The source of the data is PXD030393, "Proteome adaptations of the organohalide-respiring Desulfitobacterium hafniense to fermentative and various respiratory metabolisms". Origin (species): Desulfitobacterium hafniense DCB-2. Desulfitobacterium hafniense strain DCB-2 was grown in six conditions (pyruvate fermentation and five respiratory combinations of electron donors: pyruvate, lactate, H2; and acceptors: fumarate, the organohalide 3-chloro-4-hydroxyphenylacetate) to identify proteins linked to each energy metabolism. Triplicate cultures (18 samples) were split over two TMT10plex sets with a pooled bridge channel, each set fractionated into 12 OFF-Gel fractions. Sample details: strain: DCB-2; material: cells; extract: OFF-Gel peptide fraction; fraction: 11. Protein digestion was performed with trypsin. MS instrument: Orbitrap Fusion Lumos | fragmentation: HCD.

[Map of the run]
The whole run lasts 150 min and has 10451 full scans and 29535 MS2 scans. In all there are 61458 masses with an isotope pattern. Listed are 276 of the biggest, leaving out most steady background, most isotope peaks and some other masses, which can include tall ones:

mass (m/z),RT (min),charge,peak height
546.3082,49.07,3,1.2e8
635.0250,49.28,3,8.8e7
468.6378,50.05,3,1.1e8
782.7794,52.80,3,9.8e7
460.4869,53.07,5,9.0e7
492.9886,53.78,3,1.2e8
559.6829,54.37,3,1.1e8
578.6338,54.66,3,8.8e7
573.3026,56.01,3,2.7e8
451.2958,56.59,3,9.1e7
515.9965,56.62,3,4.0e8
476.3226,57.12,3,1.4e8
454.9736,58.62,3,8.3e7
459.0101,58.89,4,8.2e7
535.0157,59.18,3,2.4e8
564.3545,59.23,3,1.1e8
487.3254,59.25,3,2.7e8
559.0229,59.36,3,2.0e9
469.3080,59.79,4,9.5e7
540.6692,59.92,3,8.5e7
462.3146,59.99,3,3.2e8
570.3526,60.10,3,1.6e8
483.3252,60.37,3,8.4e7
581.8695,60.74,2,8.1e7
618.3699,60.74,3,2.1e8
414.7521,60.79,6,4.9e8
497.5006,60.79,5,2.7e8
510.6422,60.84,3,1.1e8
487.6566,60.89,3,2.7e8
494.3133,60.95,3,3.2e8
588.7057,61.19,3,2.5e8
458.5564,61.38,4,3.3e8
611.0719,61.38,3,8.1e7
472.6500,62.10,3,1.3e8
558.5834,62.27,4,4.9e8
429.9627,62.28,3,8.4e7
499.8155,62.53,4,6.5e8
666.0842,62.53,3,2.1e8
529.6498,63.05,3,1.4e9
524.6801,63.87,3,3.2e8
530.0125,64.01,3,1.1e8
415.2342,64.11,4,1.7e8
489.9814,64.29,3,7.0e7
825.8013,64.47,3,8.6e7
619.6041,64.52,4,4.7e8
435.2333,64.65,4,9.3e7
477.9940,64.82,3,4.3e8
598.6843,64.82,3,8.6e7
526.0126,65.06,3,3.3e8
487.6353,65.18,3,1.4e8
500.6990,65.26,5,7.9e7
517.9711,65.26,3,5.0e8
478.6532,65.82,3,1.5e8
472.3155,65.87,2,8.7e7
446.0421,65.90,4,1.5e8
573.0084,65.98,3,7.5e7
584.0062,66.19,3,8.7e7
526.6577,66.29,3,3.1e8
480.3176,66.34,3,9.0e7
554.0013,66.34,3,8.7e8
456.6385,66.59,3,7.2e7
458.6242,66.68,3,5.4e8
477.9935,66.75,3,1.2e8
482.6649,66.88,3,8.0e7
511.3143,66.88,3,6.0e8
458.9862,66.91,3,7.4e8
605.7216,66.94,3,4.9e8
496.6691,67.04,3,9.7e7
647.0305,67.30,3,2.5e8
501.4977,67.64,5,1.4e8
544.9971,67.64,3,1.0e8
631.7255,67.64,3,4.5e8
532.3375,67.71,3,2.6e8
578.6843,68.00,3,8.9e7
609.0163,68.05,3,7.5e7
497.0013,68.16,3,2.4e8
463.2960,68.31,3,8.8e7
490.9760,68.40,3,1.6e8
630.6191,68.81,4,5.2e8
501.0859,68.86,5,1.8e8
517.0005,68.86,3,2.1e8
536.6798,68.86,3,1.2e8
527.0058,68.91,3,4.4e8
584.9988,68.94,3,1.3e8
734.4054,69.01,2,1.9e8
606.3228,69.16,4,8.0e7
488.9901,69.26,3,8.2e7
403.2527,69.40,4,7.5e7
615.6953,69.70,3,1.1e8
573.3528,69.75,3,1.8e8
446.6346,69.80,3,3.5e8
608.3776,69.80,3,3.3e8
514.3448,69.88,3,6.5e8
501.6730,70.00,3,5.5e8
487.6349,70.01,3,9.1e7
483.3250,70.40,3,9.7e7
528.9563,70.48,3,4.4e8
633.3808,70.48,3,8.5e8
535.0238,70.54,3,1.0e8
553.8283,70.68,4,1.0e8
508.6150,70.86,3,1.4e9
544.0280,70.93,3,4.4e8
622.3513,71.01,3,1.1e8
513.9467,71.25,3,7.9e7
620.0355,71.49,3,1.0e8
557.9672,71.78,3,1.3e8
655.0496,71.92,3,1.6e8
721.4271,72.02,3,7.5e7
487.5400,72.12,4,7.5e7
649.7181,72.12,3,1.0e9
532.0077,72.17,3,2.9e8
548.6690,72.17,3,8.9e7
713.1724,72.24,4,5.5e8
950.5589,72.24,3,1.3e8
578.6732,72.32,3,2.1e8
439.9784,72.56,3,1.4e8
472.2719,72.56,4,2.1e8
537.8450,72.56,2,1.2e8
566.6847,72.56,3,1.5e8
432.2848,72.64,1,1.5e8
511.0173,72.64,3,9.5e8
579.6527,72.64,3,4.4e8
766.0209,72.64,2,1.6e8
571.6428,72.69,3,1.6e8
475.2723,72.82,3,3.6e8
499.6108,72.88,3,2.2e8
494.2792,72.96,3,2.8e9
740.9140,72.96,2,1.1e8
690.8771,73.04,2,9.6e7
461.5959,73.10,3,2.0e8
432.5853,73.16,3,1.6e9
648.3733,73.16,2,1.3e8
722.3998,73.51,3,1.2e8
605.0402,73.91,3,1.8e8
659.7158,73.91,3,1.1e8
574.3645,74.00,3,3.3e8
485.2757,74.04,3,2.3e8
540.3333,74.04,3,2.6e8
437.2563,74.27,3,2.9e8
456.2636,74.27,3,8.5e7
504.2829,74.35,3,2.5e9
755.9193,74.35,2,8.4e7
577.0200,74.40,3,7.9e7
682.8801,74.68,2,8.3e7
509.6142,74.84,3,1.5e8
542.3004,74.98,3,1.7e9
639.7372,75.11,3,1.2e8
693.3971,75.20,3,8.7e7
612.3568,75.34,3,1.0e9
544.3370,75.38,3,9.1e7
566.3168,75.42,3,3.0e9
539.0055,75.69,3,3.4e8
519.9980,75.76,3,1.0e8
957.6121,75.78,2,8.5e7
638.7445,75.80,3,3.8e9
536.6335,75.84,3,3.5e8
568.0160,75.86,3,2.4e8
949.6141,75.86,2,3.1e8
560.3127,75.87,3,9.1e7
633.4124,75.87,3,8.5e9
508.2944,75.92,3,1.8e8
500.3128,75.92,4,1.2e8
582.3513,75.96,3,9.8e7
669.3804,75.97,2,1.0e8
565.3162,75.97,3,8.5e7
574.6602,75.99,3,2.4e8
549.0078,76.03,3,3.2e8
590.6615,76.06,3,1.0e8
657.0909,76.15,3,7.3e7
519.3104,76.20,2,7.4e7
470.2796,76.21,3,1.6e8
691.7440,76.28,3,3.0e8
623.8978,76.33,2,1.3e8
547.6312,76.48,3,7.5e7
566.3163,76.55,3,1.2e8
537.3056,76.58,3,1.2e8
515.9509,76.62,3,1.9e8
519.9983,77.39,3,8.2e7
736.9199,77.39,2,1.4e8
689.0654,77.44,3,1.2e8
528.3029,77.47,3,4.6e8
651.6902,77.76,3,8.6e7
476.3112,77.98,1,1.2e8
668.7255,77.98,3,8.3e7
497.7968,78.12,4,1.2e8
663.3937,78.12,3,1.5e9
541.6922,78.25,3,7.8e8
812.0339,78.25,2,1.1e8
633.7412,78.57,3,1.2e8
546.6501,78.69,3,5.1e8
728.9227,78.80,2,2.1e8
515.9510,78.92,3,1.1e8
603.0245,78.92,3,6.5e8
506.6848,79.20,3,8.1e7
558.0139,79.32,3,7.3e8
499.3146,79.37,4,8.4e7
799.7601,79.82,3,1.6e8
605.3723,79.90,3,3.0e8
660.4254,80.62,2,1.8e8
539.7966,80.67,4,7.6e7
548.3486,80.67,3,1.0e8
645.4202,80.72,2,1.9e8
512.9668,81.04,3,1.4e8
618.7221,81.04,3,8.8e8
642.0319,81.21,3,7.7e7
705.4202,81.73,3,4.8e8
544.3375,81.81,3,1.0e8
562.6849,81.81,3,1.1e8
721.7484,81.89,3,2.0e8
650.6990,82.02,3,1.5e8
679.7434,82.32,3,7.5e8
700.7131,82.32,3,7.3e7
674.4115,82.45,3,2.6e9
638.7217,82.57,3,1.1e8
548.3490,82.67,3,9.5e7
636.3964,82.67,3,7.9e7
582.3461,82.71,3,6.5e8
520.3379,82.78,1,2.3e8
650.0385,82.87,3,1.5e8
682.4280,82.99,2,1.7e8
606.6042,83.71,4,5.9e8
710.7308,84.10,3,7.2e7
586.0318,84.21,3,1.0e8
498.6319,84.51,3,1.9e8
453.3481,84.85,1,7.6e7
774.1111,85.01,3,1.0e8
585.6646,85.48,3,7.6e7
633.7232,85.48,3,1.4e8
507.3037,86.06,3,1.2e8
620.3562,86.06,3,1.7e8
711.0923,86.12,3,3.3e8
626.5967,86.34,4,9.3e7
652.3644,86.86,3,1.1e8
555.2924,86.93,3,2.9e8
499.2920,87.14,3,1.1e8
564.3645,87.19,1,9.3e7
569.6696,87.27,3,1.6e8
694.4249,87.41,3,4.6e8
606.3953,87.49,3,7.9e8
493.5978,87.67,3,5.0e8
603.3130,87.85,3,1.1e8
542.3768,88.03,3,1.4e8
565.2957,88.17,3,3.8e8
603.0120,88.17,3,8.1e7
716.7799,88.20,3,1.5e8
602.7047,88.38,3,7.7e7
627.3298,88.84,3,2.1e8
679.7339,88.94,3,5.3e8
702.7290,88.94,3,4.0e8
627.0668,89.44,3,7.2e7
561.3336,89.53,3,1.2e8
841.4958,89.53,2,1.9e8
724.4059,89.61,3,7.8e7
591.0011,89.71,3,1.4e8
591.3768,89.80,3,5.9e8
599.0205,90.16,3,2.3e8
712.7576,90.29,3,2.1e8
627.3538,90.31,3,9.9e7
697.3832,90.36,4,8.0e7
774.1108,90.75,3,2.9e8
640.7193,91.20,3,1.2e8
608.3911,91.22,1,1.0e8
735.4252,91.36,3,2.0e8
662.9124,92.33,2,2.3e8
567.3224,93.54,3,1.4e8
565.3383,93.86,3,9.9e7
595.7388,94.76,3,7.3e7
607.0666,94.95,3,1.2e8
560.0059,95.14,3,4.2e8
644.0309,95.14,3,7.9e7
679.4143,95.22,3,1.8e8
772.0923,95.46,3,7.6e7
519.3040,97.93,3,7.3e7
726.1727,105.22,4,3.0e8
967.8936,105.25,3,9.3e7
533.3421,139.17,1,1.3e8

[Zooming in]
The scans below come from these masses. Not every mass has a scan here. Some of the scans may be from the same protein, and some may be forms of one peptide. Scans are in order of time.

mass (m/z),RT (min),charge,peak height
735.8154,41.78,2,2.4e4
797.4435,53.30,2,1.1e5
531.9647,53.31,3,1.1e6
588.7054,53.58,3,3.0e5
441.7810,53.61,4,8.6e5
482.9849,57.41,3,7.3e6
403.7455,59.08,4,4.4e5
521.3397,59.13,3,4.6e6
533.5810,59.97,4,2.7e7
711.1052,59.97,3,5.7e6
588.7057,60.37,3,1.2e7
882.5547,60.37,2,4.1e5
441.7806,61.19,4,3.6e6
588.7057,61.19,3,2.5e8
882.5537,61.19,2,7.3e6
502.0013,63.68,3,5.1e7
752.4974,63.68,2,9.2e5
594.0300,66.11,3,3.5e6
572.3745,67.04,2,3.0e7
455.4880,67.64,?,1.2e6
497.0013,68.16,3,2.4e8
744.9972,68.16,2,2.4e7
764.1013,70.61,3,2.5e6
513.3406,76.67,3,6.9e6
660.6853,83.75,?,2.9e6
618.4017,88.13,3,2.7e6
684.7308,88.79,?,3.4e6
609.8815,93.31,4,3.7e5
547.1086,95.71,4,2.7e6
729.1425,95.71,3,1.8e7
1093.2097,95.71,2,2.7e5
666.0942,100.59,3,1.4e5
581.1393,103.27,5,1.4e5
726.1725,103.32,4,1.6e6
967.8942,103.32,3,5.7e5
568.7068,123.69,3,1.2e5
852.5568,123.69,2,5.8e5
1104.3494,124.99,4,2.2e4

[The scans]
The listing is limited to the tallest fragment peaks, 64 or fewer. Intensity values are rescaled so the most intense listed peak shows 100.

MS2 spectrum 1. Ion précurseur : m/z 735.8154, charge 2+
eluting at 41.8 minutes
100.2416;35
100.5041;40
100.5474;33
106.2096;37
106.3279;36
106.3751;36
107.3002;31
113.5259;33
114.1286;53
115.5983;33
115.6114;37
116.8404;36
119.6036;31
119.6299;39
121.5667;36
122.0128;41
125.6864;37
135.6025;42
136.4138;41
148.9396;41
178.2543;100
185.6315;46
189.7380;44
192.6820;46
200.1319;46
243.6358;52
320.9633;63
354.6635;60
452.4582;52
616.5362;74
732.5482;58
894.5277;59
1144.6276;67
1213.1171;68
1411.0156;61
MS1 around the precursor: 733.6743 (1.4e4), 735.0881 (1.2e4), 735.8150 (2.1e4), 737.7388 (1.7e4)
Suggested sequence: unassigned

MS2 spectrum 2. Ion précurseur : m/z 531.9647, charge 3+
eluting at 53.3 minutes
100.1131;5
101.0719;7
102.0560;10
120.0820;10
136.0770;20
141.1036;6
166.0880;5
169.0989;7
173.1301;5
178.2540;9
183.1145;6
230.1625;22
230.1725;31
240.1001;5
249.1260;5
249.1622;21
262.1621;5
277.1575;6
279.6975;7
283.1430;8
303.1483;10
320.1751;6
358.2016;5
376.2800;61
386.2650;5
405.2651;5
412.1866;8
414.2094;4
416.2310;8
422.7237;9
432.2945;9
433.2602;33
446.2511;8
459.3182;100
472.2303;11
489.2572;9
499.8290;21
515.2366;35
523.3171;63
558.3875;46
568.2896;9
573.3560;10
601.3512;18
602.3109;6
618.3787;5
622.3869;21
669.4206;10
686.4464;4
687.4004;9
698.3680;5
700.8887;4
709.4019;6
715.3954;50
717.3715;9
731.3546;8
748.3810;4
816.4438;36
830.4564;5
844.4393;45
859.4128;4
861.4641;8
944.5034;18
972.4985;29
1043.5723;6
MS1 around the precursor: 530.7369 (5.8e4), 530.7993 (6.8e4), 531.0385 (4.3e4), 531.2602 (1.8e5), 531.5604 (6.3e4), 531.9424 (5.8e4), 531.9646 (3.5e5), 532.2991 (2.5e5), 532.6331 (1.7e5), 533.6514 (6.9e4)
Suggested sequence: LYRPANEQVM[+15.9949]K[+229.1629]
Estimated confidence: firm
Peak labels: 376.28 y1, 523.32 y2, 262.16 y2^2, 622.39 y3, 277.16 b2, 433.26 b3, 601.35 b5, 715.40 b6, 358.20 b6^2, 844.44 b7, 422.72 b7^2, 972.50 b8, 459.32 y2-CH4SO, 230.16 y2-CH4SO^2, 558.39 y3-CH4SO, 686.45 y4-CH4SO, 416.23 b3-NH3, 698.37 b6-NH3, 414.21 b7-NH3^2, 249.16 a2, 405.27 a3, 573.36 a5, 687.40 a6, 816.44 a7, 944.50 a8, 141.10 internal PA-CO, 169.10 internal PA, 283.14 internal PAN, 320.18 internal YR, 412.19 internal PANE, 101.07 Q immonium, 102.06 E immonium, 136.08 Y immonium, 230.17 intact tag

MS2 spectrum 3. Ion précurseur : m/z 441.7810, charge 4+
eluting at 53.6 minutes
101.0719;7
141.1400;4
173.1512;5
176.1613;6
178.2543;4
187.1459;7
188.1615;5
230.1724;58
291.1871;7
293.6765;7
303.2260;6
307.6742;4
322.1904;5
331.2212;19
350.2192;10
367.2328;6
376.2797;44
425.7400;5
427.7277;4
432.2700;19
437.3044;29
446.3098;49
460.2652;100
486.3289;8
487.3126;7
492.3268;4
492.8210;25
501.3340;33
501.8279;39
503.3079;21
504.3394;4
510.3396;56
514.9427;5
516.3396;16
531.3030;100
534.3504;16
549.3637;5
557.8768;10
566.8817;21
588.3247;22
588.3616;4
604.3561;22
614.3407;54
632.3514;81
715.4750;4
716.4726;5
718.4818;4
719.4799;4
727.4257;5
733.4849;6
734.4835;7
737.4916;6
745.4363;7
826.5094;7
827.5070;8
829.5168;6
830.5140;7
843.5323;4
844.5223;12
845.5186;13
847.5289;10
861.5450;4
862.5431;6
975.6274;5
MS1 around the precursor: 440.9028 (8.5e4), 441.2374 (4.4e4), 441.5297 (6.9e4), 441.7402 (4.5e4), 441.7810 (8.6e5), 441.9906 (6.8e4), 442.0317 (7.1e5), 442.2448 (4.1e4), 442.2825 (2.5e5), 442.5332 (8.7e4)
Suggested sequence: [+229.1629]-TEATLQK[+229.1629]SAK[+229.1629]
Estimated confidence: firm
Peak labels: 376.28 y1, 534.35 y3, 446.31 y4^2, 510.34 y5^2, 566.88 y6^2, 331.22 b1, 460.27 b2, 531.30 b3, 632.35 b4, 745.44 b5, 516.34 y3-H2O, 437.30 y4-H2O^2, 501.33 y5-H2O^2, 501.83 y5-NH3^2, 557.88 y6-H2O^2, 614.34 b4-H2O, 727.43 b5-H2O, 303.23 a1, 432.27 a2, 503.31 a3, 604.36 a4, 486.33 internal QK[+229.1629], 101.07 Q immonium, 230.17 intact tag

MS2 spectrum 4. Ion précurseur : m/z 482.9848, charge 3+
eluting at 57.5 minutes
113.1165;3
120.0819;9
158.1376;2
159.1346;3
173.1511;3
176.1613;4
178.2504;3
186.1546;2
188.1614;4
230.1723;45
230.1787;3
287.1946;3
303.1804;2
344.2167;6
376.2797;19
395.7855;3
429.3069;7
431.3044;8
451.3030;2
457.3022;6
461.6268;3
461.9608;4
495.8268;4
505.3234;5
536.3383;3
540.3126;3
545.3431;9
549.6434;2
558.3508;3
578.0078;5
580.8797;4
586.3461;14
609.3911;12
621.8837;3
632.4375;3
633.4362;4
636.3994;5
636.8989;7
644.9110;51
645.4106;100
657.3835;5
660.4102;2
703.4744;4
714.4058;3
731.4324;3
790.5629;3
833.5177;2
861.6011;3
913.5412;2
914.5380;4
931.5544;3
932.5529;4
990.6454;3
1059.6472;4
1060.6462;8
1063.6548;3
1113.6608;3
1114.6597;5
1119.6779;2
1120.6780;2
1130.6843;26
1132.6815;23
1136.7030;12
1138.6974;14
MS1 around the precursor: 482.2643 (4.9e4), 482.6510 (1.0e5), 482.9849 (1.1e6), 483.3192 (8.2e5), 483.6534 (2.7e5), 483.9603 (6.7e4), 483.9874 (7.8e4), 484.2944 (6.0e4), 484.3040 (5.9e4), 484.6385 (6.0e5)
Suggested sequence: [+229.1629]-GGIEAGK[+229.1629]K[+229.1629]
Estimated confidence: firm
Peak labels: 376.28 y1, 790.56 y3, 395.79 y3^2, 861.60 y4, 431.30 y4^2, 990.65 y5, 495.83 y5^2, 580.88 y7^2, 287.19 b1, 344.22 b2, 457.30 b3, 586.35 b4, 657.38 b5, 714.41 b6, 536.34 b7^2, 429.31 a3, 558.35 a4, 230.17 intact tag

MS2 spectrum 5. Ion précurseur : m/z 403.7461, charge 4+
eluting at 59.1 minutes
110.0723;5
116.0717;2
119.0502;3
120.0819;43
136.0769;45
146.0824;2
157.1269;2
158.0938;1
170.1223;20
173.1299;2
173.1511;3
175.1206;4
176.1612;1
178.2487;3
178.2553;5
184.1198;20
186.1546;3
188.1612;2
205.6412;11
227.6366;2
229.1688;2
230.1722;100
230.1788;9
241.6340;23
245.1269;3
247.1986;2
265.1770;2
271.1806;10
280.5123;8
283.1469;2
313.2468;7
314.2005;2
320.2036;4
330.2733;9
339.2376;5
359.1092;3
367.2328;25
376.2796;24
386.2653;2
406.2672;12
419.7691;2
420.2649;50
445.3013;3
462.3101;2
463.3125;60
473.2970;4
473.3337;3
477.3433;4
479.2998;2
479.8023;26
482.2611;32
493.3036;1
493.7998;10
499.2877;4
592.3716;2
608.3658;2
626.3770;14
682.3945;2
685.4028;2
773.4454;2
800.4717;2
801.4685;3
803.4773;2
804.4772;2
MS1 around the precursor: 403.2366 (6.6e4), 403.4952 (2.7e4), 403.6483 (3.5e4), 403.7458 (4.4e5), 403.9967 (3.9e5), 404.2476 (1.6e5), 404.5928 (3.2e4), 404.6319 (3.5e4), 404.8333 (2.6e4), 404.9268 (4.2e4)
Suggested sequence: [+229.1629]-HDK[+229.1629]FYSK[+229.1629]
Estimated confidence: good
Peak labels: 376.28 y1, 463.31 y2, 626.38 y3, 773.45 y4, 367.23 b1, 184.12 b1^2, 482.26 b2, 241.63 b2^2, 420.26 b3^2, 280.51 b3^3, 493.80 b4^2, 445.30 y2-H2O, 608.37 y3-H2O, 339.24 a1, 473.30 internal DK[+229.1629], 110.07 H immonium, 120.08 F immonium, 136.08 Y immonium, 230.17 intact tag

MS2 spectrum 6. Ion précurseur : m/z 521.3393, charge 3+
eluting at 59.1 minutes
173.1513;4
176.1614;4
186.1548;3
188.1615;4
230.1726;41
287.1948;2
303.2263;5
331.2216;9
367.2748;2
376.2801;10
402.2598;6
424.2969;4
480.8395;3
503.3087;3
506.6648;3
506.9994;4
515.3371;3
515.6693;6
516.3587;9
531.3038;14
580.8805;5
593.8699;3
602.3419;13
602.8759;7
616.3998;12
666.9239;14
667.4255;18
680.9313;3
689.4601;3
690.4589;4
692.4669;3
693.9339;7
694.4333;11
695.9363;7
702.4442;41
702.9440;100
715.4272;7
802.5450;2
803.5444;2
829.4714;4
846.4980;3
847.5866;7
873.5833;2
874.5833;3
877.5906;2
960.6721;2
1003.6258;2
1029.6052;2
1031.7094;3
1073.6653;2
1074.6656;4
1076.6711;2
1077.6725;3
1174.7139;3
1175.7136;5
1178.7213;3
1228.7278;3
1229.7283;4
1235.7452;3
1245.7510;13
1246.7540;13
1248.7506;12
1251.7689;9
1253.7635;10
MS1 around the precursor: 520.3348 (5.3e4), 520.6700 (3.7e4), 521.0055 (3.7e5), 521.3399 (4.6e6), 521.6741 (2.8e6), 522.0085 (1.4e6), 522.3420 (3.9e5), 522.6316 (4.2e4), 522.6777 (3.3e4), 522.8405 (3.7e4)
Suggested sequence: [+229.1629]-TAEAINK[+229.1629]K[+229.1629]
Estimated confidence: firm
Peak labels: 376.28 y1, 367.27 y2^2, 847.59 y3, 424.30 y3^2, 960.67 y4, 480.84 y4^2, 1031.71 y5, 516.36 y5^2, 580.88 y6^2, 616.40 y7^2, 331.22 b1, 402.26 b2, 531.30 b3, 602.34 b4, 715.43 b5, 829.47 b6, 593.87 b7^2, 303.23 a1, 503.31 a3, 515.34 parent-H2O^3, 515.67 parent-NH3^3, 230.17 intact tag

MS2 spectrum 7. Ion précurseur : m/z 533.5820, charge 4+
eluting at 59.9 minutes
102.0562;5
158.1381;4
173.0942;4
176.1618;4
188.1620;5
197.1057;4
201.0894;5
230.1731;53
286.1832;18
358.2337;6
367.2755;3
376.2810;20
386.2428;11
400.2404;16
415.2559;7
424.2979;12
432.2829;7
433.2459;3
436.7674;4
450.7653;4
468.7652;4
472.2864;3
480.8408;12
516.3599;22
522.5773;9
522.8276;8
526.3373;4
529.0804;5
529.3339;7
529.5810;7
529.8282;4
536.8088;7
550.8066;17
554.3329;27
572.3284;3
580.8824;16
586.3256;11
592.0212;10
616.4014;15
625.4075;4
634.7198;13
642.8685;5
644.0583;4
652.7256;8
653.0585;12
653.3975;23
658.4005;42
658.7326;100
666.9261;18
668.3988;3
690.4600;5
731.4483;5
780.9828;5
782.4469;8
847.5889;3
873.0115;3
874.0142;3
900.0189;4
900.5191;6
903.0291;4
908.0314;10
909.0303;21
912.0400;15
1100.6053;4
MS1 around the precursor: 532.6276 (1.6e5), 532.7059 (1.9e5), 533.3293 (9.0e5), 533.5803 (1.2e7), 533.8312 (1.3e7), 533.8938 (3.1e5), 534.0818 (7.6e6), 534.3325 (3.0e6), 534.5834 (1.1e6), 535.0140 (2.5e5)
Against scan 6, this peptide measures about 569.30 Da heavier. Recurring here: scan 6's y1, y2^2, y3, y3^2, y4^2, y5^2, y6^2 and y7^2. Moved by the same mass: that scan's b1 to 900.52 (b7 here), b3 to 1100.61 (b9 here).
Suggested sequence: [+229.1629]-GAGRVETAEAINK[+229.1629]K[+229.1629]
Estimated confidence: firm
Peak labels: 376.28 y1, 367.28 y2^2, 847.59 y3, 424.30 y3^2, 480.84 y4^2, 516.36 y5^2, 580.88 y6^2, 616.40 y7^2, 666.93 y8^2, 731.45 y9^2, 780.98 y10^2, 358.23 b2, 415.26 b3, 286.18 b4^2, 400.24 b6^2, 900.52 b7, 450.77 b7^2, 1100.61 b9, 550.81 b9^2, 586.33 b10^2, 642.87 b11^2, 554.33 b4-NH3, 653.40 b5-NH3, 782.45 b6-NH3, 529.08 parent-H2O^4, 173.09 internal TA, 201.09 internal AE, 102.06 E immonium, 230.17 intact tag, 529.33 parent-H2O^4 M+1, 529.58 parent-H2O^4 M+2, 529.83 parent-H2O^4 M+3

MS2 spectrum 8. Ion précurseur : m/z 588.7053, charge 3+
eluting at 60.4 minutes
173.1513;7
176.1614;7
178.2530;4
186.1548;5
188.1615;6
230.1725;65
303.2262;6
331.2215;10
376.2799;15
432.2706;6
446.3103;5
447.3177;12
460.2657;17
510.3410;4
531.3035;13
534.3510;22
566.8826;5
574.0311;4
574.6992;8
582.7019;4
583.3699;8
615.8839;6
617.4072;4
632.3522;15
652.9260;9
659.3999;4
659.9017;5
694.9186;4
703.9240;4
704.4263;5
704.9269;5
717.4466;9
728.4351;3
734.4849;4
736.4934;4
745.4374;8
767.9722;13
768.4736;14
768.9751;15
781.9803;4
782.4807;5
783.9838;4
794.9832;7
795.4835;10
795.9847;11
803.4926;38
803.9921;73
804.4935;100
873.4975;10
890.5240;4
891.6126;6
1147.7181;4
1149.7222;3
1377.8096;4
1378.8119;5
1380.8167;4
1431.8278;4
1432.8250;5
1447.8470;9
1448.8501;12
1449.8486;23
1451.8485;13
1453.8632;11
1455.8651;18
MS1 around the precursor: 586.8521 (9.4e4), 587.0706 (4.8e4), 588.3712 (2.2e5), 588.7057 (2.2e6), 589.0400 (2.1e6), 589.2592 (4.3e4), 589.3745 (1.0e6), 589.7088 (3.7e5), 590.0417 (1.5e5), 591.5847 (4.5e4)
Same neutral mass as scan 3, in a different charge state, but 7 min later. Recurring here: that scan's b3, b4, b5, y1, y3, y4^2, y5^2 and y6^2.
Suggested sequence: [+229.1629]-TEATLQK[+229.1629]SAK[+229.1629]
Estimated confidence: firm
Peak labels: 376.28 y1, 447.32 y2, 534.35 y3, 891.61 y4, 446.31 y4^2, 510.34 y5^2, 566.88 y6^2, 617.41 y7^2, 652.93 y8^2, 717.45 y9^2, 331.22 b1, 460.27 b2, 531.30 b3, 632.35 b4, 745.44 b5, 873.50 b6, 615.88 b7^2, 659.40 b8^2, 694.92 b9^2, 303.23 a1, 432.27 a2, 582.70 parent-H2O^3, 230.17 intact tag, 659.90 b8^2 M+1

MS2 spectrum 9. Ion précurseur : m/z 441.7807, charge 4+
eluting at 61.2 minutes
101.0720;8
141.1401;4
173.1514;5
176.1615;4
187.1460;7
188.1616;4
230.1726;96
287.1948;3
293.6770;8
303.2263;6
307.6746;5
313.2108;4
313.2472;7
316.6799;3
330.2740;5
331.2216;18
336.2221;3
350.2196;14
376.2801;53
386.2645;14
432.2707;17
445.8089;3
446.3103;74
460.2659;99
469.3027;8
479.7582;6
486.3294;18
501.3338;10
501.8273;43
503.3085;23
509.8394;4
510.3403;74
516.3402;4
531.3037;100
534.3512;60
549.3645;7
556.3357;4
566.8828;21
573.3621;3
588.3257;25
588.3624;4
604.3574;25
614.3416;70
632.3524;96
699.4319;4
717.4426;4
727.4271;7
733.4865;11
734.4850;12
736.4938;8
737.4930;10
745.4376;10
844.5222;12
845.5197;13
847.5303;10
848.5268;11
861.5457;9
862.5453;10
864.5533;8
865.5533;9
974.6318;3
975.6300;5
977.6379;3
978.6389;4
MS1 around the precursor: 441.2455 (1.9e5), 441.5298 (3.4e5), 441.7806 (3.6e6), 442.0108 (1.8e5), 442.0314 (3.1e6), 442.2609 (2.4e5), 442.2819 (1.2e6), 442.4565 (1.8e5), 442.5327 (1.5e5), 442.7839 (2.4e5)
Same neutral mass as scan 8, in a different charge state. The peaks in common include that scan's b4, b5, y1, y3, y4^2, y5^2, y6^2 and y9^2.
Suggested sequence: [+229.1629]-TEATLQK[+229.1629]SAK[+229.1629]
Estimated confidence: firm
Peak labels: 376.28 y1, 534.35 y3, 446.31 y4^2, 510.34 y5^2, 566.88 y6^2, 717.44 y9^2, 331.22 b1, 460.27 b2, 531.30 b3, 632.35 b4, 745.44 b5, 516.34 y3-H2O, 501.33 y5-H2O^2, 501.83 y5-NH3^2, 614.34 b4-H2O, 727.43 b5-H2O, 303.23 a1, 432.27 a2, 503.31 a3, 604.36 a4, 486.33 internal QK[+229.1629], 573.36 internal QK[+229.1629]S, 101.07 Q immonium, 230.17 intact tag

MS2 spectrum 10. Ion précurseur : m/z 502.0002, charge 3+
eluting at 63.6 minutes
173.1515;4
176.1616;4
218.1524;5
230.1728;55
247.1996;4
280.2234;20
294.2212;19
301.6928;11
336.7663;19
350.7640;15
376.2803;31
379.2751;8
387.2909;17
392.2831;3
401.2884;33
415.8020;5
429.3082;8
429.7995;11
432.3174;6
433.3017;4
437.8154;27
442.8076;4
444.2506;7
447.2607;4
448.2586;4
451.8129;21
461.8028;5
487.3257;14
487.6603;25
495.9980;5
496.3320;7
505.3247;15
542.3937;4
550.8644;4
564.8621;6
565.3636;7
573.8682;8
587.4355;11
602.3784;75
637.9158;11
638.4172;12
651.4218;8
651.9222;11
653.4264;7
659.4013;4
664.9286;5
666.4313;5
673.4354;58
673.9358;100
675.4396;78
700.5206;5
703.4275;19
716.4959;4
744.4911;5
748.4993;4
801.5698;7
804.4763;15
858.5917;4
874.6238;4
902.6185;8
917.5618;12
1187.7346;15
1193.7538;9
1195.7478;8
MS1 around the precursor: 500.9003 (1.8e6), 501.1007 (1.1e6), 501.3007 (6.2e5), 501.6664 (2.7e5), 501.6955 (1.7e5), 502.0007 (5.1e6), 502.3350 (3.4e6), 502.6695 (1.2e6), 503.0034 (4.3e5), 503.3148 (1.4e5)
Suggested sequence: [+229.1629]-K[+229.1629]LTTPEK[+229.1629]
Estimated confidence: firm
Peak labels: 376.28 y1, 505.32 y2, 602.38 y3, 301.69 y3^2, 703.43 y4, 804.48 y5, 917.56 y6, 587.44 b1, 294.22 b1^2, 700.52 b2, 350.76 b2^2, 801.57 b3, 401.29 b3^2, 902.62 b4, 451.81 b4^2, 564.86 b6^2, 392.28 b3-H2O^2, 442.81 b4-H2O^2, 874.62 a4, 496.00 parent-H2O^3, 230.17 intact tag, 496.33 parent-H2O^3 M+1, 565.36 b6^2 M+1

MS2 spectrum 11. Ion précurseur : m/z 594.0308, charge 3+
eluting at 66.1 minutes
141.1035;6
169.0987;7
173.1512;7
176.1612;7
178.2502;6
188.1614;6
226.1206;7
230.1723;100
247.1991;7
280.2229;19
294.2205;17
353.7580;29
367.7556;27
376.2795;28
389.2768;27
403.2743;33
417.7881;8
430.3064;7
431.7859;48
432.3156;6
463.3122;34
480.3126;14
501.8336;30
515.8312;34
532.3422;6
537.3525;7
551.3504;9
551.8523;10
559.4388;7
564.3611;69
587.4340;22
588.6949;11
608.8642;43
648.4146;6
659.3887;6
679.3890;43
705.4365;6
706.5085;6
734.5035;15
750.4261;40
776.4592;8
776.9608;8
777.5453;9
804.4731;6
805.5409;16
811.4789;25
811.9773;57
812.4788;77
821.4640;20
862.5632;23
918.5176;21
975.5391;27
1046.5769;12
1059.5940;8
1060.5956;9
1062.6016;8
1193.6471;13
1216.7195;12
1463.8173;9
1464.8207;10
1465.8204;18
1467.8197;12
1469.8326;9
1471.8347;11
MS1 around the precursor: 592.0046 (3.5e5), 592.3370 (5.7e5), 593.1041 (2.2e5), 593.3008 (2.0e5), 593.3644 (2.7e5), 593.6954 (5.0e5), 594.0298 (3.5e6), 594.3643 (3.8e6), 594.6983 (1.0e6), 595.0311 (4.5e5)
Suggested sequence: [+229.1629]-K[+229.1629]FAGPAADTSK[+229.1629]
Estimated confidence: firm
Peak labels: 376.28 y1, 463.31 y2, 564.36 y3, 679.39 y4, 750.43 y5, 821.46 y6, 918.52 y7, 975.54 y8, 1046.58 y9, 1193.65 y10, 587.43 b1, 294.22 b1^2, 734.50 b2, 367.76 b2^2, 805.54 b3, 403.27 b3^2, 862.56 b4, 431.79 b4^2, 480.31 b5^2, 515.83 b6^2, 551.35 b7^2, 1216.72 b8, 608.86 b8^2, 659.39 b9^2, 559.44 a1, 706.51 a2, 777.55 a3, 141.10 internal PA-CO, 169.10 internal PA, 226.12 internal AGP, 230.17 intact tag, 551.85 b7^2 M+1

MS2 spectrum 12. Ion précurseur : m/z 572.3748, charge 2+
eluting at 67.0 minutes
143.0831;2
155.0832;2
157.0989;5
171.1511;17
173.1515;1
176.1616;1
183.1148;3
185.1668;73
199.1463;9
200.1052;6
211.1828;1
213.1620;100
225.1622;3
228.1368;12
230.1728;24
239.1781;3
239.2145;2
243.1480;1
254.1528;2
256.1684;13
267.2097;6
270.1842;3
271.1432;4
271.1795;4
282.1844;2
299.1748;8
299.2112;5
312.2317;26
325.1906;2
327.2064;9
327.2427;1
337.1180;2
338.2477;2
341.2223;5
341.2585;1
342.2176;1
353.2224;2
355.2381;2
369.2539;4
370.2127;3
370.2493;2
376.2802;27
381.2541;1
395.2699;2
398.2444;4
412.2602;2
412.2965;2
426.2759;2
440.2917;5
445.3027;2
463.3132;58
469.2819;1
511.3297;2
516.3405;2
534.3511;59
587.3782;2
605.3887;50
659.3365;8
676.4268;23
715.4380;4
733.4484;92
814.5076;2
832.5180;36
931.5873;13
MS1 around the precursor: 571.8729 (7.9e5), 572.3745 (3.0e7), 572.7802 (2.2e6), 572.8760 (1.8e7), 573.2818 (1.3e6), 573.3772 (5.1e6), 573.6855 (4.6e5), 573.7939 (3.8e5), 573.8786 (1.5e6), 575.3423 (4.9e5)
Suggested sequence: VIVVGAAASK[+229.1629]
Estimated confidence: firm
Peak labels: 376.28 y1, 463.31 y2, 534.35 y3, 605.39 y4, 676.43 y5, 733.45 y6, 832.52 y7, 931.59 y8, 213.16 b2, 312.23 b3, 445.30 y2-H2O, 516.34 y3-H2O, 587.38 y4-H2O, 715.44 y6-H2O, 814.51 y7-H2O, 185.17 a2, 143.08 internal AA, 157.10 internal VG, 171.15 internal VV-CO, 199.15 internal VV, 200.11 internal GAA, 228.14 internal VGA, 256.17 internal VVG, 271.14 internal GAAA, 299.17 internal VGAA, 327.21 internal VVGA, 369.25 internal IVVG, 230.17 intact tag

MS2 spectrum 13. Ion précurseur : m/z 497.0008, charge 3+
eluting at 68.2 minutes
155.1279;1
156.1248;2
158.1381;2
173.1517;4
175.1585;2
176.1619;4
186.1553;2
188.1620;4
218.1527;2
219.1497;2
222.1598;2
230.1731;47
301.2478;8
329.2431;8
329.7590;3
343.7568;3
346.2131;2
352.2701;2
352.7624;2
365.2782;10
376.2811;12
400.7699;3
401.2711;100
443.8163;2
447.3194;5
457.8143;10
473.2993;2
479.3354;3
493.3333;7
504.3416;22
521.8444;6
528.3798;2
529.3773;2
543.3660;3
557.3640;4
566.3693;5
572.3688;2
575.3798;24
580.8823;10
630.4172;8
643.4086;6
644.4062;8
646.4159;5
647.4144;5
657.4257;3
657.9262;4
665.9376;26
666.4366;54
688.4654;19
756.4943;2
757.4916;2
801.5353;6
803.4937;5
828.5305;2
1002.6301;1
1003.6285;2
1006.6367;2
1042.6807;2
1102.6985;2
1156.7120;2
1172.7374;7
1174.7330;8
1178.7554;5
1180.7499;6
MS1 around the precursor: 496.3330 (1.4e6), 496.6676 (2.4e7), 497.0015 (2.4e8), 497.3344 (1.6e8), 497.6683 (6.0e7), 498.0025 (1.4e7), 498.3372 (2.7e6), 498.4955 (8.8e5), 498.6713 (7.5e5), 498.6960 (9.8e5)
Suggested sequence: [+229.1629]-VK[+229.1629]DIAGAK[+229.1629]
Estimated confidence: firm
Peak labels: 376.28 y1, 447.32 y2, 504.34 y3, 575.38 y4, 688.47 y5, 803.49 y6, 580.88 y7^2, 329.24 b1, 343.76 b2^2, 801.54 b3, 401.27 b3^2, 457.81 b4^2, 493.33 b5^2, 1042.68 b6, 521.84 b6^2, 557.36 b7^2, 572.37 y7-NH3^2, 301.25 a1, 473.30 internal K[+229.1629]D, 657.43 internal K[+229.1629]DIA, 230.17 intact tag

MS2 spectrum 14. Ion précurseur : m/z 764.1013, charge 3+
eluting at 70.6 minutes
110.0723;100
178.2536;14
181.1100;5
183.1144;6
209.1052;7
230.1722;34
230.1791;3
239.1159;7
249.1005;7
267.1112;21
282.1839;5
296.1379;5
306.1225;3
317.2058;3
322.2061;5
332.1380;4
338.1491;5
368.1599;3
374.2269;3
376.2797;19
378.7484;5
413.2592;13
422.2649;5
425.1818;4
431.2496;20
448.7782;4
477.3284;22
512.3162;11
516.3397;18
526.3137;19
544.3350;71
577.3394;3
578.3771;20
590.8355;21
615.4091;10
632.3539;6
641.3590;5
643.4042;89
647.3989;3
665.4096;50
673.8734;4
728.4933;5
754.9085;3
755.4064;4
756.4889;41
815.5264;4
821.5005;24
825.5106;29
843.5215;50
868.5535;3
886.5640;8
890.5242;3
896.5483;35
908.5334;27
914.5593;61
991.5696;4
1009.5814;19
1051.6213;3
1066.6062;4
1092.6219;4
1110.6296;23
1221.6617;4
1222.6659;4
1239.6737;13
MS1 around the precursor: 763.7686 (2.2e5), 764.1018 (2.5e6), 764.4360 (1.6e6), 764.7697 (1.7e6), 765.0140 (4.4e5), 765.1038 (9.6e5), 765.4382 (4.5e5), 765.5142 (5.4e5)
Suggested sequence: [+229.1629]-SGGIVISAHETTSGVSTTK[+229.1629]
Estimated confidence: firm
Peak labels: 376.28 y1, 477.33 y2, 578.38 y3, 665.41 y4, 821.50 y6, 908.53 y7, 1009.58 y8, 1110.63 y9, 1239.67 y10, 317.21 b1, 374.23 b2, 431.25 b3, 544.34 b4, 643.40 b5, 756.49 b6, 843.52 b7, 914.56 b8, 1051.62 b9, 526.31 b9^2, 590.84 b10^2, 641.36 b11^2, 647.40 y4-H2O, 890.52 y7-H2O, 991.57 y8-H2O, 1092.62 y9-H2O, 1221.66 y10-H2O, 825.51 b7-H2O, 896.55 b8-H2O, 632.35 b11-H2O^2, 754.91 b14-H2O^2, 516.34 a4, 615.41 a5, 728.49 a6, 815.53 a7, 886.56 a8, 181.11 internal AH-CO, 209.11 internal AH, 239.12 internal HE-CO, 249.10 internal HE-H2O, 267.11 internal HE, 296.14 internal SAH, 338.15 internal AHE, 368.16 internal HET, 425.18 internal SAHE, 110.07 H immonium, 230.17 intact tag, 755.41 b14-H2O^2 M+1, 1222.67 y10-H2O M+1

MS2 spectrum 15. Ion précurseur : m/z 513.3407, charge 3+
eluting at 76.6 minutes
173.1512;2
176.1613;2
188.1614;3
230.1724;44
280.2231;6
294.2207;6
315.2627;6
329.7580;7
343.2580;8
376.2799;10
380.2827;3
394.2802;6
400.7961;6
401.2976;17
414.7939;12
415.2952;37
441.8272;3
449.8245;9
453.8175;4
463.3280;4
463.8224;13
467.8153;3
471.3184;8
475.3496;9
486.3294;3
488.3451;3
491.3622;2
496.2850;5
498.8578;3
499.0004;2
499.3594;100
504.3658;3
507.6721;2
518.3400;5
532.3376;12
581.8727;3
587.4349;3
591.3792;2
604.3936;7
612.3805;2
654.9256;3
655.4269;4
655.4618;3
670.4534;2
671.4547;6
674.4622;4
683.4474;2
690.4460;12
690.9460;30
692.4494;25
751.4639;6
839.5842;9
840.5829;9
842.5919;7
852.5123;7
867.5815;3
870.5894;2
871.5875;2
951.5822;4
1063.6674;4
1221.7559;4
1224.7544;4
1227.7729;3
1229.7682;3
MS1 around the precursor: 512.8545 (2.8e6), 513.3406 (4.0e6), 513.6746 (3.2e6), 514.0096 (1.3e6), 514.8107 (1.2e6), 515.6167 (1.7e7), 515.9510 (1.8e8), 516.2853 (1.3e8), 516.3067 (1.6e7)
Suggested sequence: [+229.1629]-K[+229.1629]VTFEVK[+229.1629]
Estimated confidence: good
Peak labels: 376.28 y1, 475.35 y2, 604.39 y3, 751.46 y4, 852.51 y5, 951.58 y6, 587.43 b1, 294.22 b1^2, 394.28 b3^2, 467.82 b4^2, 1063.67 b5, 532.34 b5^2, 581.87 b6^2, 230.17 intact tag

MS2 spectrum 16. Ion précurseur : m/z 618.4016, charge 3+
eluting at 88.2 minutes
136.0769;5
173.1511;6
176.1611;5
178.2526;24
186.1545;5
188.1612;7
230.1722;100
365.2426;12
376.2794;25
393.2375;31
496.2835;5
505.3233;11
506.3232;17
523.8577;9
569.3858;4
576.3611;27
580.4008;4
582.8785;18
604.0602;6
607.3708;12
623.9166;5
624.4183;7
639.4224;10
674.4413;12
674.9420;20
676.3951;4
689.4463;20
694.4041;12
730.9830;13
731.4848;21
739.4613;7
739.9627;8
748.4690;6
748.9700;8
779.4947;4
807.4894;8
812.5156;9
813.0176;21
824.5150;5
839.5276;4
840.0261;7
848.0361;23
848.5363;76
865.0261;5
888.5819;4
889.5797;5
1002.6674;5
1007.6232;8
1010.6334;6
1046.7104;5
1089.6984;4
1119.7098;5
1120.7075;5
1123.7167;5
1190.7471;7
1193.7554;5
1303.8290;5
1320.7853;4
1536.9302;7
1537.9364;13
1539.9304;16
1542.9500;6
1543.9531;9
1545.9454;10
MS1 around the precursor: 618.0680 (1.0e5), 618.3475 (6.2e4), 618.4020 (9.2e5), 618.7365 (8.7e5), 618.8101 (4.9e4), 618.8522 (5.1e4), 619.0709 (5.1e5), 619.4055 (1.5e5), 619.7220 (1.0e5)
Suggested sequence: [+229.1629]-YLTSIK[+229.1629]IAEK[+229.1629]
Estimated confidence: firm
Peak labels: 376.28 y1, 505.32 y2, 576.36 y3, 689.45 y4, 1046.71 y5, 523.86 y5^2, 580.40 y6^2, 623.92 y7^2, 674.44 y8^2, 730.98 y9^2, 393.24 b1, 506.32 b2, 607.37 b3, 694.40 b4, 807.49 b5, 582.88 b6^2, 639.42 b7^2, 674.94 b8^2, 739.46 b9^2, 676.40 b4-H2O, 365.24 a1, 779.49 a5, 136.08 Y immonium, 230.17 intact tag, 624.42 y7^2 M+1, 731.48 y9^2 M+1, 739.96 b9^2 M+1

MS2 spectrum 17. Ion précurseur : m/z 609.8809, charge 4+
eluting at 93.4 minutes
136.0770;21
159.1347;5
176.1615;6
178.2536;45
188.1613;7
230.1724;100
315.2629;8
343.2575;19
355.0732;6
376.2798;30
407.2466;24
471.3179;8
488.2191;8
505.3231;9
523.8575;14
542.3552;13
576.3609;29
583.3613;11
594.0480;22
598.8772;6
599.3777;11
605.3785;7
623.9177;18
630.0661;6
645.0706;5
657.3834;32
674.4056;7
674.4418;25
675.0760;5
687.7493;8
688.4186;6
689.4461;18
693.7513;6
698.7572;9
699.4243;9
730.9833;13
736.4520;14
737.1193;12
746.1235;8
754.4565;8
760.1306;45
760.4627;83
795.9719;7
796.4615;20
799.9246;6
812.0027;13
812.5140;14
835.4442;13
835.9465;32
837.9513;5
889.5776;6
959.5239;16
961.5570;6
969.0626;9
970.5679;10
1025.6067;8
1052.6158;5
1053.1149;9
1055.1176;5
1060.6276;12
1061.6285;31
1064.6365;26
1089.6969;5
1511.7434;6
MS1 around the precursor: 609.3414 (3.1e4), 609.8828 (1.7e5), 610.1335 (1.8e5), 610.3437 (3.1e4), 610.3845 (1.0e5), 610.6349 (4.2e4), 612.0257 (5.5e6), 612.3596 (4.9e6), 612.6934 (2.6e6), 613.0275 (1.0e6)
Relative to scan 16, this peptide measures about 583.31 Da heavier. Recurring here: scan 16's y1, y2, y3, y4, y5^2, y7^2, y8^2 and y9^2.
Suggested sequence: [+229.1629]-LAGADRYLTSIK[+229.1629]IAEK[+229.1629]
Estimated confidence: firm
Peak labels: 376.28 y1, 505.32 y2, 576.36 y3, 689.45 y4, 523.86 y5^2, 623.92 y7^2, 674.44 y8^2, 730.98 y9^2, 812.51 y10^2, 594.05 y11^3, 675.08 y14^3, 698.76 y15^3, 343.26 b1, 471.32 b3, 542.36 b4, 657.38 b5, 407.25 b6^2, 583.36 b12^3, 687.75 b15^3, 796.46 b6-NH3, 959.52 b7-NH3, 315.26 a1, 605.38 parent-H2O^4, 136.08 Y immonium, 230.17 intact tag

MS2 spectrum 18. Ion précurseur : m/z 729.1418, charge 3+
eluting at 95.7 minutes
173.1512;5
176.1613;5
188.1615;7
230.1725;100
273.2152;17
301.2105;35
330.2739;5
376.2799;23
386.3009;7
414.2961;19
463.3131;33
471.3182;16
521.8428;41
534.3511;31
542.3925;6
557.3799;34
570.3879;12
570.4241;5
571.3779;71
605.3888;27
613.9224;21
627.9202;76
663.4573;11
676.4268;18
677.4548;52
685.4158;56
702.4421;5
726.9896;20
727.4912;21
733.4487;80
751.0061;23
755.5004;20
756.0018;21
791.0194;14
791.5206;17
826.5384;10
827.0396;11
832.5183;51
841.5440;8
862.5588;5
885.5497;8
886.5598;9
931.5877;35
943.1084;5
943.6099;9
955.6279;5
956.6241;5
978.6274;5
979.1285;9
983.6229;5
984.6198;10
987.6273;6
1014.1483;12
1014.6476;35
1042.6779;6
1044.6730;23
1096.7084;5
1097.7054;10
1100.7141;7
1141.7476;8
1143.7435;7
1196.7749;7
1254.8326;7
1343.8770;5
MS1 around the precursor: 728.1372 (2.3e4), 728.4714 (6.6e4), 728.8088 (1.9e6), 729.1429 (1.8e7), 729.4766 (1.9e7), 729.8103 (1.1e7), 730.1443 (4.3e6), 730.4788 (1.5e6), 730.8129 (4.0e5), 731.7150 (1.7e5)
Compared with scan 12, this peptide measures about 1041.67 Da heavier. The peaks in common include that scan's y1, y2, y3, y4, y5, y6, y7 and y8. Moved by the same mass: scan 12's b2 to 1254.83 (b8 here).
Suggested sequence: [+229.1629]-ALGVDK[+229.1629]VIVVGAAASK[+229.1629]
Estimated confidence: firm
Peak labels: 376.28 y1, 463.31 y2, 534.35 y3, 605.39 y4, 676.43 y5, 733.45 y6, 832.52 y7, 931.59 y8, 1044.67 y9, 1143.74 y10, 751.01 y11^2, 886.56 y14^2, 943.11 y15^2, 301.21 b1, 414.30 b2, 471.32 b3, 570.39 b4, 685.42 b5, 1042.68 b6, 521.84 b6^2, 1141.75 b7, 571.38 b7^2, 1254.83 b8, 627.92 b8^2, 677.45 b9^2, 726.99 b10^2, 755.50 b11^2, 791.02 b12^2, 826.54 b13^2, 273.22 a1, 386.30 a2, 542.39 a4, 570.42 internal K[+229.1629]VI, 230.17 intact tag, 727.49 b10^2 M+1, 756.00 b11^2 M+1, 791.52 b12^2 M+1, 827.04 b13^2 M+1, 943.61 y15^2 M+1

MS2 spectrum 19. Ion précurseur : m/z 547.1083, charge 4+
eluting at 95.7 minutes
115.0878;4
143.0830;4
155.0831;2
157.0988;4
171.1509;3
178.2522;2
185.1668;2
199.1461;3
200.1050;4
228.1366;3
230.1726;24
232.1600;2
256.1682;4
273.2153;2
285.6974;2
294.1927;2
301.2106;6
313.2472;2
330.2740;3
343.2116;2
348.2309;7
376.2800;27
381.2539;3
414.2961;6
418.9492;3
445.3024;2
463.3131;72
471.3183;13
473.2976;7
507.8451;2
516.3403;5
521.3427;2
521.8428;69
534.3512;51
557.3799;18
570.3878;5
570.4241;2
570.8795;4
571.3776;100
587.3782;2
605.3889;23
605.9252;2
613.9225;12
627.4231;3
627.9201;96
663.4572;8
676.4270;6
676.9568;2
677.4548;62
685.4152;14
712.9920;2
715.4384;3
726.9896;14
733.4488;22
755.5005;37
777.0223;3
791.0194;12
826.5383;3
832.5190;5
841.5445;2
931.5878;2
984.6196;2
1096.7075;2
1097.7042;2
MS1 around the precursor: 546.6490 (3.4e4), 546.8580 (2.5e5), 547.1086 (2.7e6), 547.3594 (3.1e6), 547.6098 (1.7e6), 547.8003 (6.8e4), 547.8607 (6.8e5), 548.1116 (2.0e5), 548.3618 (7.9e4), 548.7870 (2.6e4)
The same neutral mass as scan 18, in a different charge state and at about the same time. Recurring here: that scan's y1, y2, y3, y4, y5, y6, y7 and y8.
Suggested sequence: [+229.1629]-ALGVDK[+229.1629]VIVVGAAASK[+229.1629]
Estimated confidence: firm
Peak labels: 376.28 y1, 463.31 y2, 232.16 y2^2, 534.35 y3, 605.39 y4, 676.43 y5, 733.45 y6, 832.52 y7, 931.59 y8, 301.21 b1, 414.30 b2, 471.32 b3, 570.39 b4, 685.42 b5, 521.84 b6^2, 571.38 b7^2, 627.92 b8^2, 677.45 b9^2, 726.99 b10^2, 755.50 b11^2, 791.02 b12^2, 826.54 b13^2, 445.30 y2-H2O, 516.34 y3-H2O, 587.38 y4-H2O, 294.19 y4-H2O^2, 715.44 y6-H2O, 273.22 a1, 115.09 internal AA-CO, 143.08 internal AA, 157.10 internal GV, 171.15 internal VV-CO, 199.15 internal VV, 200.11 internal GAA, 228.14 internal VGA, 256.17 internal VVG, 473.30 internal DK[+229.1629], 570.42 internal K[+229.1629]VI, 230.17 intact tag

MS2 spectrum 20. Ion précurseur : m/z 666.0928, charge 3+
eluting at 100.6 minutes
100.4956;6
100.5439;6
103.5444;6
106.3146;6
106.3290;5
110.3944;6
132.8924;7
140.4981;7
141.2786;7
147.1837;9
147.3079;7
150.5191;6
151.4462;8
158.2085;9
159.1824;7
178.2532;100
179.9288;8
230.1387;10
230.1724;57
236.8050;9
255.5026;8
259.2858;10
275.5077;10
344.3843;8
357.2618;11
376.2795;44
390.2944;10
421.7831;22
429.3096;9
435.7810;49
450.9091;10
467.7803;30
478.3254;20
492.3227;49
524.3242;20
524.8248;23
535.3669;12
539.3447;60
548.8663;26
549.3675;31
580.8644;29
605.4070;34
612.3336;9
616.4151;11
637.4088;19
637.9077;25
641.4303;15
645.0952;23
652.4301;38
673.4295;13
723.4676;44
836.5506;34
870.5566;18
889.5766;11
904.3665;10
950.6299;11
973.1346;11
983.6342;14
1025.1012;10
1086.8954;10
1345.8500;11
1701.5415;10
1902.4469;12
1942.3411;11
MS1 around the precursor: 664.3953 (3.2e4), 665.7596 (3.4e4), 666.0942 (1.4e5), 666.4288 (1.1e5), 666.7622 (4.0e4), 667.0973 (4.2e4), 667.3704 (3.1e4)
Suggested sequence: [+229.1629]-K[+229.1629]AM[+15.9949]EIILAIYK[+229.1629]
Estimated confidence: good
Peak labels: 376.28 y1, 539.34 y2, 652.43 y3, 723.47 y4, 836.55 y5, 467.78 b4^2, 524.32 b5^2, 580.86 b6^2, 637.41 b7^2, 1345.85 y10-CH4SO, 870.56 b4-CH4SO, 983.63 b5-CH4SO, 230.17 intact tag, 524.82 b5^2 M+1, 637.91 b7^2 M+1

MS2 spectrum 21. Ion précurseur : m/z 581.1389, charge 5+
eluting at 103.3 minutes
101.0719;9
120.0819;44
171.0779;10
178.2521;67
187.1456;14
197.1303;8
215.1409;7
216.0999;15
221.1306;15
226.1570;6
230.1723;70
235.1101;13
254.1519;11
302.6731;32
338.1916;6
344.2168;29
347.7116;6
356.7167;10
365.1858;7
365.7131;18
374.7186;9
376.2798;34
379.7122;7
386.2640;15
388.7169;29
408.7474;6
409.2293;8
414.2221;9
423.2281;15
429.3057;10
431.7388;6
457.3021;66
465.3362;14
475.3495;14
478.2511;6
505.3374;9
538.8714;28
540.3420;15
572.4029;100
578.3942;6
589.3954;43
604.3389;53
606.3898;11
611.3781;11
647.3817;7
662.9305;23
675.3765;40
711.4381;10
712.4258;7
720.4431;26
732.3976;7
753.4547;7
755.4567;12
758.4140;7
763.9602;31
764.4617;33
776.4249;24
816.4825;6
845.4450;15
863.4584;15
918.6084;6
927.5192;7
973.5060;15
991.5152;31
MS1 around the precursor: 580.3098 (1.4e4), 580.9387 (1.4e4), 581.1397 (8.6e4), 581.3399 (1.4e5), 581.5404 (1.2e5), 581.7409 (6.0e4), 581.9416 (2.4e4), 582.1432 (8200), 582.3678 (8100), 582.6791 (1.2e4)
Suggested sequence: [+229.1629]-NLM[+15.9949]ATSQIGTLSDFTFK[+229.1629]PVK[+229.1629]
Estimated confidence: firm
Peak labels: 376.28 y1, 475.35 y2, 572.40 y3, 465.34 y4^2, 538.87 y5^2, 589.40 y6^2, 662.93 y7^2, 720.44 y8^2, 763.96 y9^2, 344.22 b1, 457.30 b2, 604.34 b3, 675.38 b4, 776.42 b5, 863.46 b6, 991.52 b7, 711.44 y8-H2O^2, 540.34 b3-CH4SO, 611.38 b4-CH4SO, 712.43 b5-CH4SO, 758.41 b5-H2O, 845.45 b6-H2O, 927.52 b7-CH4SO, 973.51 b7-H2O, 429.31 a2, 647.38 a4, 187.15 internal TL-CO, 197.13 internal PV, 215.14 internal TL, 216.10 internal SQ, 505.34 internal FK[+229.1629], 606.39 internal TFK[+229.1629], 753.45 internal FTFK[+229.1629], 101.07 Q immonium, 120.08 F immonium, 230.17 intact tag, 764.46 y9^2 M+1

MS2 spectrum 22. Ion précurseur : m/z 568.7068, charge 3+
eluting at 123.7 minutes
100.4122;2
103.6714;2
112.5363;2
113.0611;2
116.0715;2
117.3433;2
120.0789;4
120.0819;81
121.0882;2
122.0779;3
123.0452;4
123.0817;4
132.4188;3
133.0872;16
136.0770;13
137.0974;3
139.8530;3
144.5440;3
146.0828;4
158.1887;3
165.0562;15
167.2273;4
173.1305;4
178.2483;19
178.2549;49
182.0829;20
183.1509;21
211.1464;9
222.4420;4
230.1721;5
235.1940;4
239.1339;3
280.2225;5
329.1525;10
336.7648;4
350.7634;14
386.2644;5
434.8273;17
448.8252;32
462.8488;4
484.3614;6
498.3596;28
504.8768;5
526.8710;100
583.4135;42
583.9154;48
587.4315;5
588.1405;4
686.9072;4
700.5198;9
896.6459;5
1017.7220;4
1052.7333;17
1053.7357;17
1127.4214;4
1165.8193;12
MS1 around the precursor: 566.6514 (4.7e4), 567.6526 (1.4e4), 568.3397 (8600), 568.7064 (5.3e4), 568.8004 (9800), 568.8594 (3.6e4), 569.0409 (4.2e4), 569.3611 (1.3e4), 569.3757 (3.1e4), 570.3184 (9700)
Suggested sequence: [+229.1629]-K[+229.1629]IPVVGIPIFY
Estimated confidence: firm
Peak labels: 182.08 y1, 329.15 y2, 587.43 b1, 700.52 b2, 350.76 b2^2, 896.65 b4, 448.83 b4^2, 498.36 b5^2, 1052.73 b6, 526.87 b6^2, 1165.82 b7, 583.41 b7^2, 183.15 internal IP-CO, 211.15 internal IP, 120.08 F immonium, 136.08 Y immonium, 230.17 intact tag, 583.92 b7^2 M+1, 1053.74 b6 M+1

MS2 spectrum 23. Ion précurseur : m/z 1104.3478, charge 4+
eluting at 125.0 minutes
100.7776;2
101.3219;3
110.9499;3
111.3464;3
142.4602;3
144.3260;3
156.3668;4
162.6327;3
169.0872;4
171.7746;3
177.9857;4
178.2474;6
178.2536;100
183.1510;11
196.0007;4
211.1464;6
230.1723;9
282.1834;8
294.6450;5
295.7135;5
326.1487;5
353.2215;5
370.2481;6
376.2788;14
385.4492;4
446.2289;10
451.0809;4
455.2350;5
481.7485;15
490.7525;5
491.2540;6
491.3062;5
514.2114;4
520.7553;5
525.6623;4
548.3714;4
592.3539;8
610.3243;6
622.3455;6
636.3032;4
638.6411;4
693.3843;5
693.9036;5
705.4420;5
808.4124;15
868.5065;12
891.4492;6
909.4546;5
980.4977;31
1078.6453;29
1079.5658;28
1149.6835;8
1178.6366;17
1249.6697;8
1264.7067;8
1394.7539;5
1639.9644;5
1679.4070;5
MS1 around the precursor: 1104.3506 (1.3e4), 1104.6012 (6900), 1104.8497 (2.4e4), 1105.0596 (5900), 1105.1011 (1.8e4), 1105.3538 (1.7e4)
Suggested sequence: [+229.1629]-AYASADTAVVAAGNPNNLVDALAAAPLAAQEDAPIYLTDK[+229.1629]
Estimated confidence: good
Peak labels: 376.28 y1, 491.31 y2, 592.35 y3, 705.44 y4, 353.22 y4^2, 868.51 y5, 1078.65 y7, 1149.68 y8, 1264.71 y9, 622.35 b4, 693.38 b5, 808.41 b6, 909.45 b7, 980.50 b8, 1079.57 b9, 1178.64 b10, 1249.67 b11, 891.45 b7-H2O, 183.15 internal PL-CO, 211.15 internal PL, 282.18 internal APL, 326.15 internal NPN, 610.32 internal PLAAQE, 230.17 intact tag

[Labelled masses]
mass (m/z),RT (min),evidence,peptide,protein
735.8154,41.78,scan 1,unknown,-
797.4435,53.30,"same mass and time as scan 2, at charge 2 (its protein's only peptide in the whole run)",LYRPANEQVM[+15.9949]K[+229.1629],rplT (rests on one peptide)
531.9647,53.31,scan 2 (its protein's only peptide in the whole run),LYRPANEQVM[+15.9949]K[+229.1629],rplT (rests on one peptide)
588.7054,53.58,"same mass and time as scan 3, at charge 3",[+229.1629]-TEATLQK[+229.1629]SAK[+229.1629],Putative cell wall binding repeat 2-containing protein (B8FWI6)
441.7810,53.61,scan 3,[+229.1629]-TEATLQK[+229.1629]SAK[+229.1629],Putative cell wall binding repeat 2-containing protein (B8FWI6)
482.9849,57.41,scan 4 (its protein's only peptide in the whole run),[+229.1629]-GGIEAGK[+229.1629]K[+229.1629],O-acetylhomoserine/O-acetylserine sulfhydrylase (B8G0Z0) (rests on one peptide)
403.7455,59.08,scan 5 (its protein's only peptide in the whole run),[+229.1629]-HDK[+229.1629]FYSK[+229.1629],Uncharacterized protein (B8FYU3) (rests on one peptide)
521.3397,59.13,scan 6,[+229.1629]-TAEAINK[+229.1629]K[+229.1629],Putative cell wall binding repeat 2-containing protein (B8FWI6)
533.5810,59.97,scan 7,[+229.1629]-GAGRVETAEAINK[+229.1629]K[+229.1629],Putative cell wall binding repeat 2-containing protein (B8FWI6)
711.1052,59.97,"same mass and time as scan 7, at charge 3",[+229.1629]-GAGRVETAEAINK[+229.1629]K[+229.1629],Putative cell wall binding repeat 2-containing protein (B8FWI6)
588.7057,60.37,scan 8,[+229.1629]-TEATLQK[+229.1629]SAK[+229.1629],Putative cell wall binding repeat 2-containing protein (B8FWI6)
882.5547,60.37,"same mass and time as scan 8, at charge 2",[+229.1629]-TEATLQK[+229.1629]SAK[+229.1629],Putative cell wall binding repeat 2-containing protein (B8FWI6)
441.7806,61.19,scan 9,[+229.1629]-TEATLQK[+229.1629]SAK[+229.1629],Putative cell wall binding repeat 2-containing protein (B8FWI6)
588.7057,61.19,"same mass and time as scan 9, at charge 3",[+229.1629]-TEATLQK[+229.1629]SAK[+229.1629],Putative cell wall binding repeat 2-containing protein (B8FWI6)
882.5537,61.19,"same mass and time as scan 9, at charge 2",[+229.1629]-TEATLQK[+229.1629]SAK[+229.1629],Putative cell wall binding repeat 2-containing protein (B8FWI6)
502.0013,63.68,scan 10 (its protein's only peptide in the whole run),[+229.1629]-K[+229.1629]LTTPEK[+229.1629],Probable butyrate:acetyl-CoA coenzyme A-transferase (B8FXG2) (rests on one peptide)
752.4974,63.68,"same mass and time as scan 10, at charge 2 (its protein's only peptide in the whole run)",[+229.1629]-K[+229.1629]LTTPEK[+229.1629],Probable butyrate:acetyl-CoA coenzyme A-transferase (B8FXG2) (rests on one peptide)
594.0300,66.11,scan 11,[+229.1629]-K[+229.1629]FAGPAADTSK[+229.1629],Putative cell wall binding repeat 2-containing protein (B8FWI6)
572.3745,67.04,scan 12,VIVVGAAASK[+229.1629],Putative cell wall binding repeat 2-containing protein (B8FWI6)
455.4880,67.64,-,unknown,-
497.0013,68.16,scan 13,[+229.1629]-VK[+229.1629]DIAGAK[+229.1629],Putative cell wall binding repeat 2-containing protein (B8FWI6)
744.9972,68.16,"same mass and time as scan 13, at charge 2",[+229.1629]-VK[+229.1629]DIAGAK[+229.1629],Putative cell wall binding repeat 2-containing protein (B8FWI6)
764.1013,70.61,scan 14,[+229.1629]-SGGIVISAHETTSGVSTTK[+229.1629],Putative cell wall binding repeat 2-containing protein (B8FWI6)
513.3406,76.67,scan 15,[+229.1629]-K[+229.1629]VTFEVK[+229.1629],Putative cell wall binding repeat 2-containing protein (B8FWI6)
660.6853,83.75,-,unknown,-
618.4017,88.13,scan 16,[+229.1629]-YLTSIK[+229.1629]IAEK[+229.1629],Putative cell wall binding repeat 2-containing protein (B8FWI6)
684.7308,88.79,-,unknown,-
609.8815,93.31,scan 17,[+229.1629]-LAGADRYLTSIK[+229.1629]IAEK[+229.1629],Putative cell wall binding repeat 2-containing protein (B8FWI6)
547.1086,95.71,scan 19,[+229.1629]-ALGVDK[+229.1629]VIVVGAAASK[+229.1629],Putative cell wall binding repeat 2-containing protein (B8FWI6)
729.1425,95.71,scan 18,[+229.1629]-ALGVDK[+229.1629]VIVVGAAASK[+229.1629],Putative cell wall binding repeat 2-containing protein (B8FWI6)
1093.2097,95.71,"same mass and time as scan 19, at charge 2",[+229.1629]-ALGVDK[+229.1629]VIVVGAAASK[+229.1629],Putative cell wall binding repeat 2-containing protein (B8FWI6)
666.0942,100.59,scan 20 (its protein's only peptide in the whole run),[+229.1629]-K[+229.1629]AM[+15.9949]EIILAIYK[+229.1629],Oxidoreductase domain protein (B8FWK6) (rests on one peptide)
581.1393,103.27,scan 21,[+229.1629]-NLM[+15.9949]ATSQIGTLSDFTFK[+229.1629]PVK[+229.1629],Putative cell wall binding repeat 2-containing protein (B8FWI6)
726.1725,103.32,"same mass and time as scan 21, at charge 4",[+229.1629]-NLM[+15.9949]ATSQIGTLSDFTFK[+229.1629]PVK[+229.1629],Putative cell wall binding repeat 2-containing protein (B8FWI6)
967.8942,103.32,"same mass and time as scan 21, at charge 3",[+229.1629]-NLM[+15.9949]ATSQIGTLSDFTFK[+229.1629]PVK[+229.1629],Putative cell wall binding repeat 2-containing protein (B8FWI6)
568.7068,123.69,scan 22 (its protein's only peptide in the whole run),[+229.1629]-K[+229.1629]IPVVGIPIFY,Methicillin resistance protein (B8FZ86) (rests on one peptide)
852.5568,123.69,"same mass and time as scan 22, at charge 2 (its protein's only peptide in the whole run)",[+229.1629]-K[+229.1629]IPVVGIPIFY,Methicillin resistance protein (B8FZ86) (rests on one peptide)
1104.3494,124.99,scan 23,[+229.1629]-AYASADTAVVAAGNPNNLVDALAAAPLAAQEDAPIYLTDK[+229.1629],Putative cell wall binding repeat 2-containing protein (B8FWI6)

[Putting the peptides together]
- Scans 3, 6, 7, 8, 9, 11, 12, 13, 14, 15, 16, 17, 18, 19, 21 and 23: 13 peptides of Putative cell wall binding repeat 2-containing protein (Dhaf_4483, B8FWI6). These scans cover residues 34-89, 102-117, 135-148, 205-212, 326-342, 359-368 and 475-513 of its 1135 residues.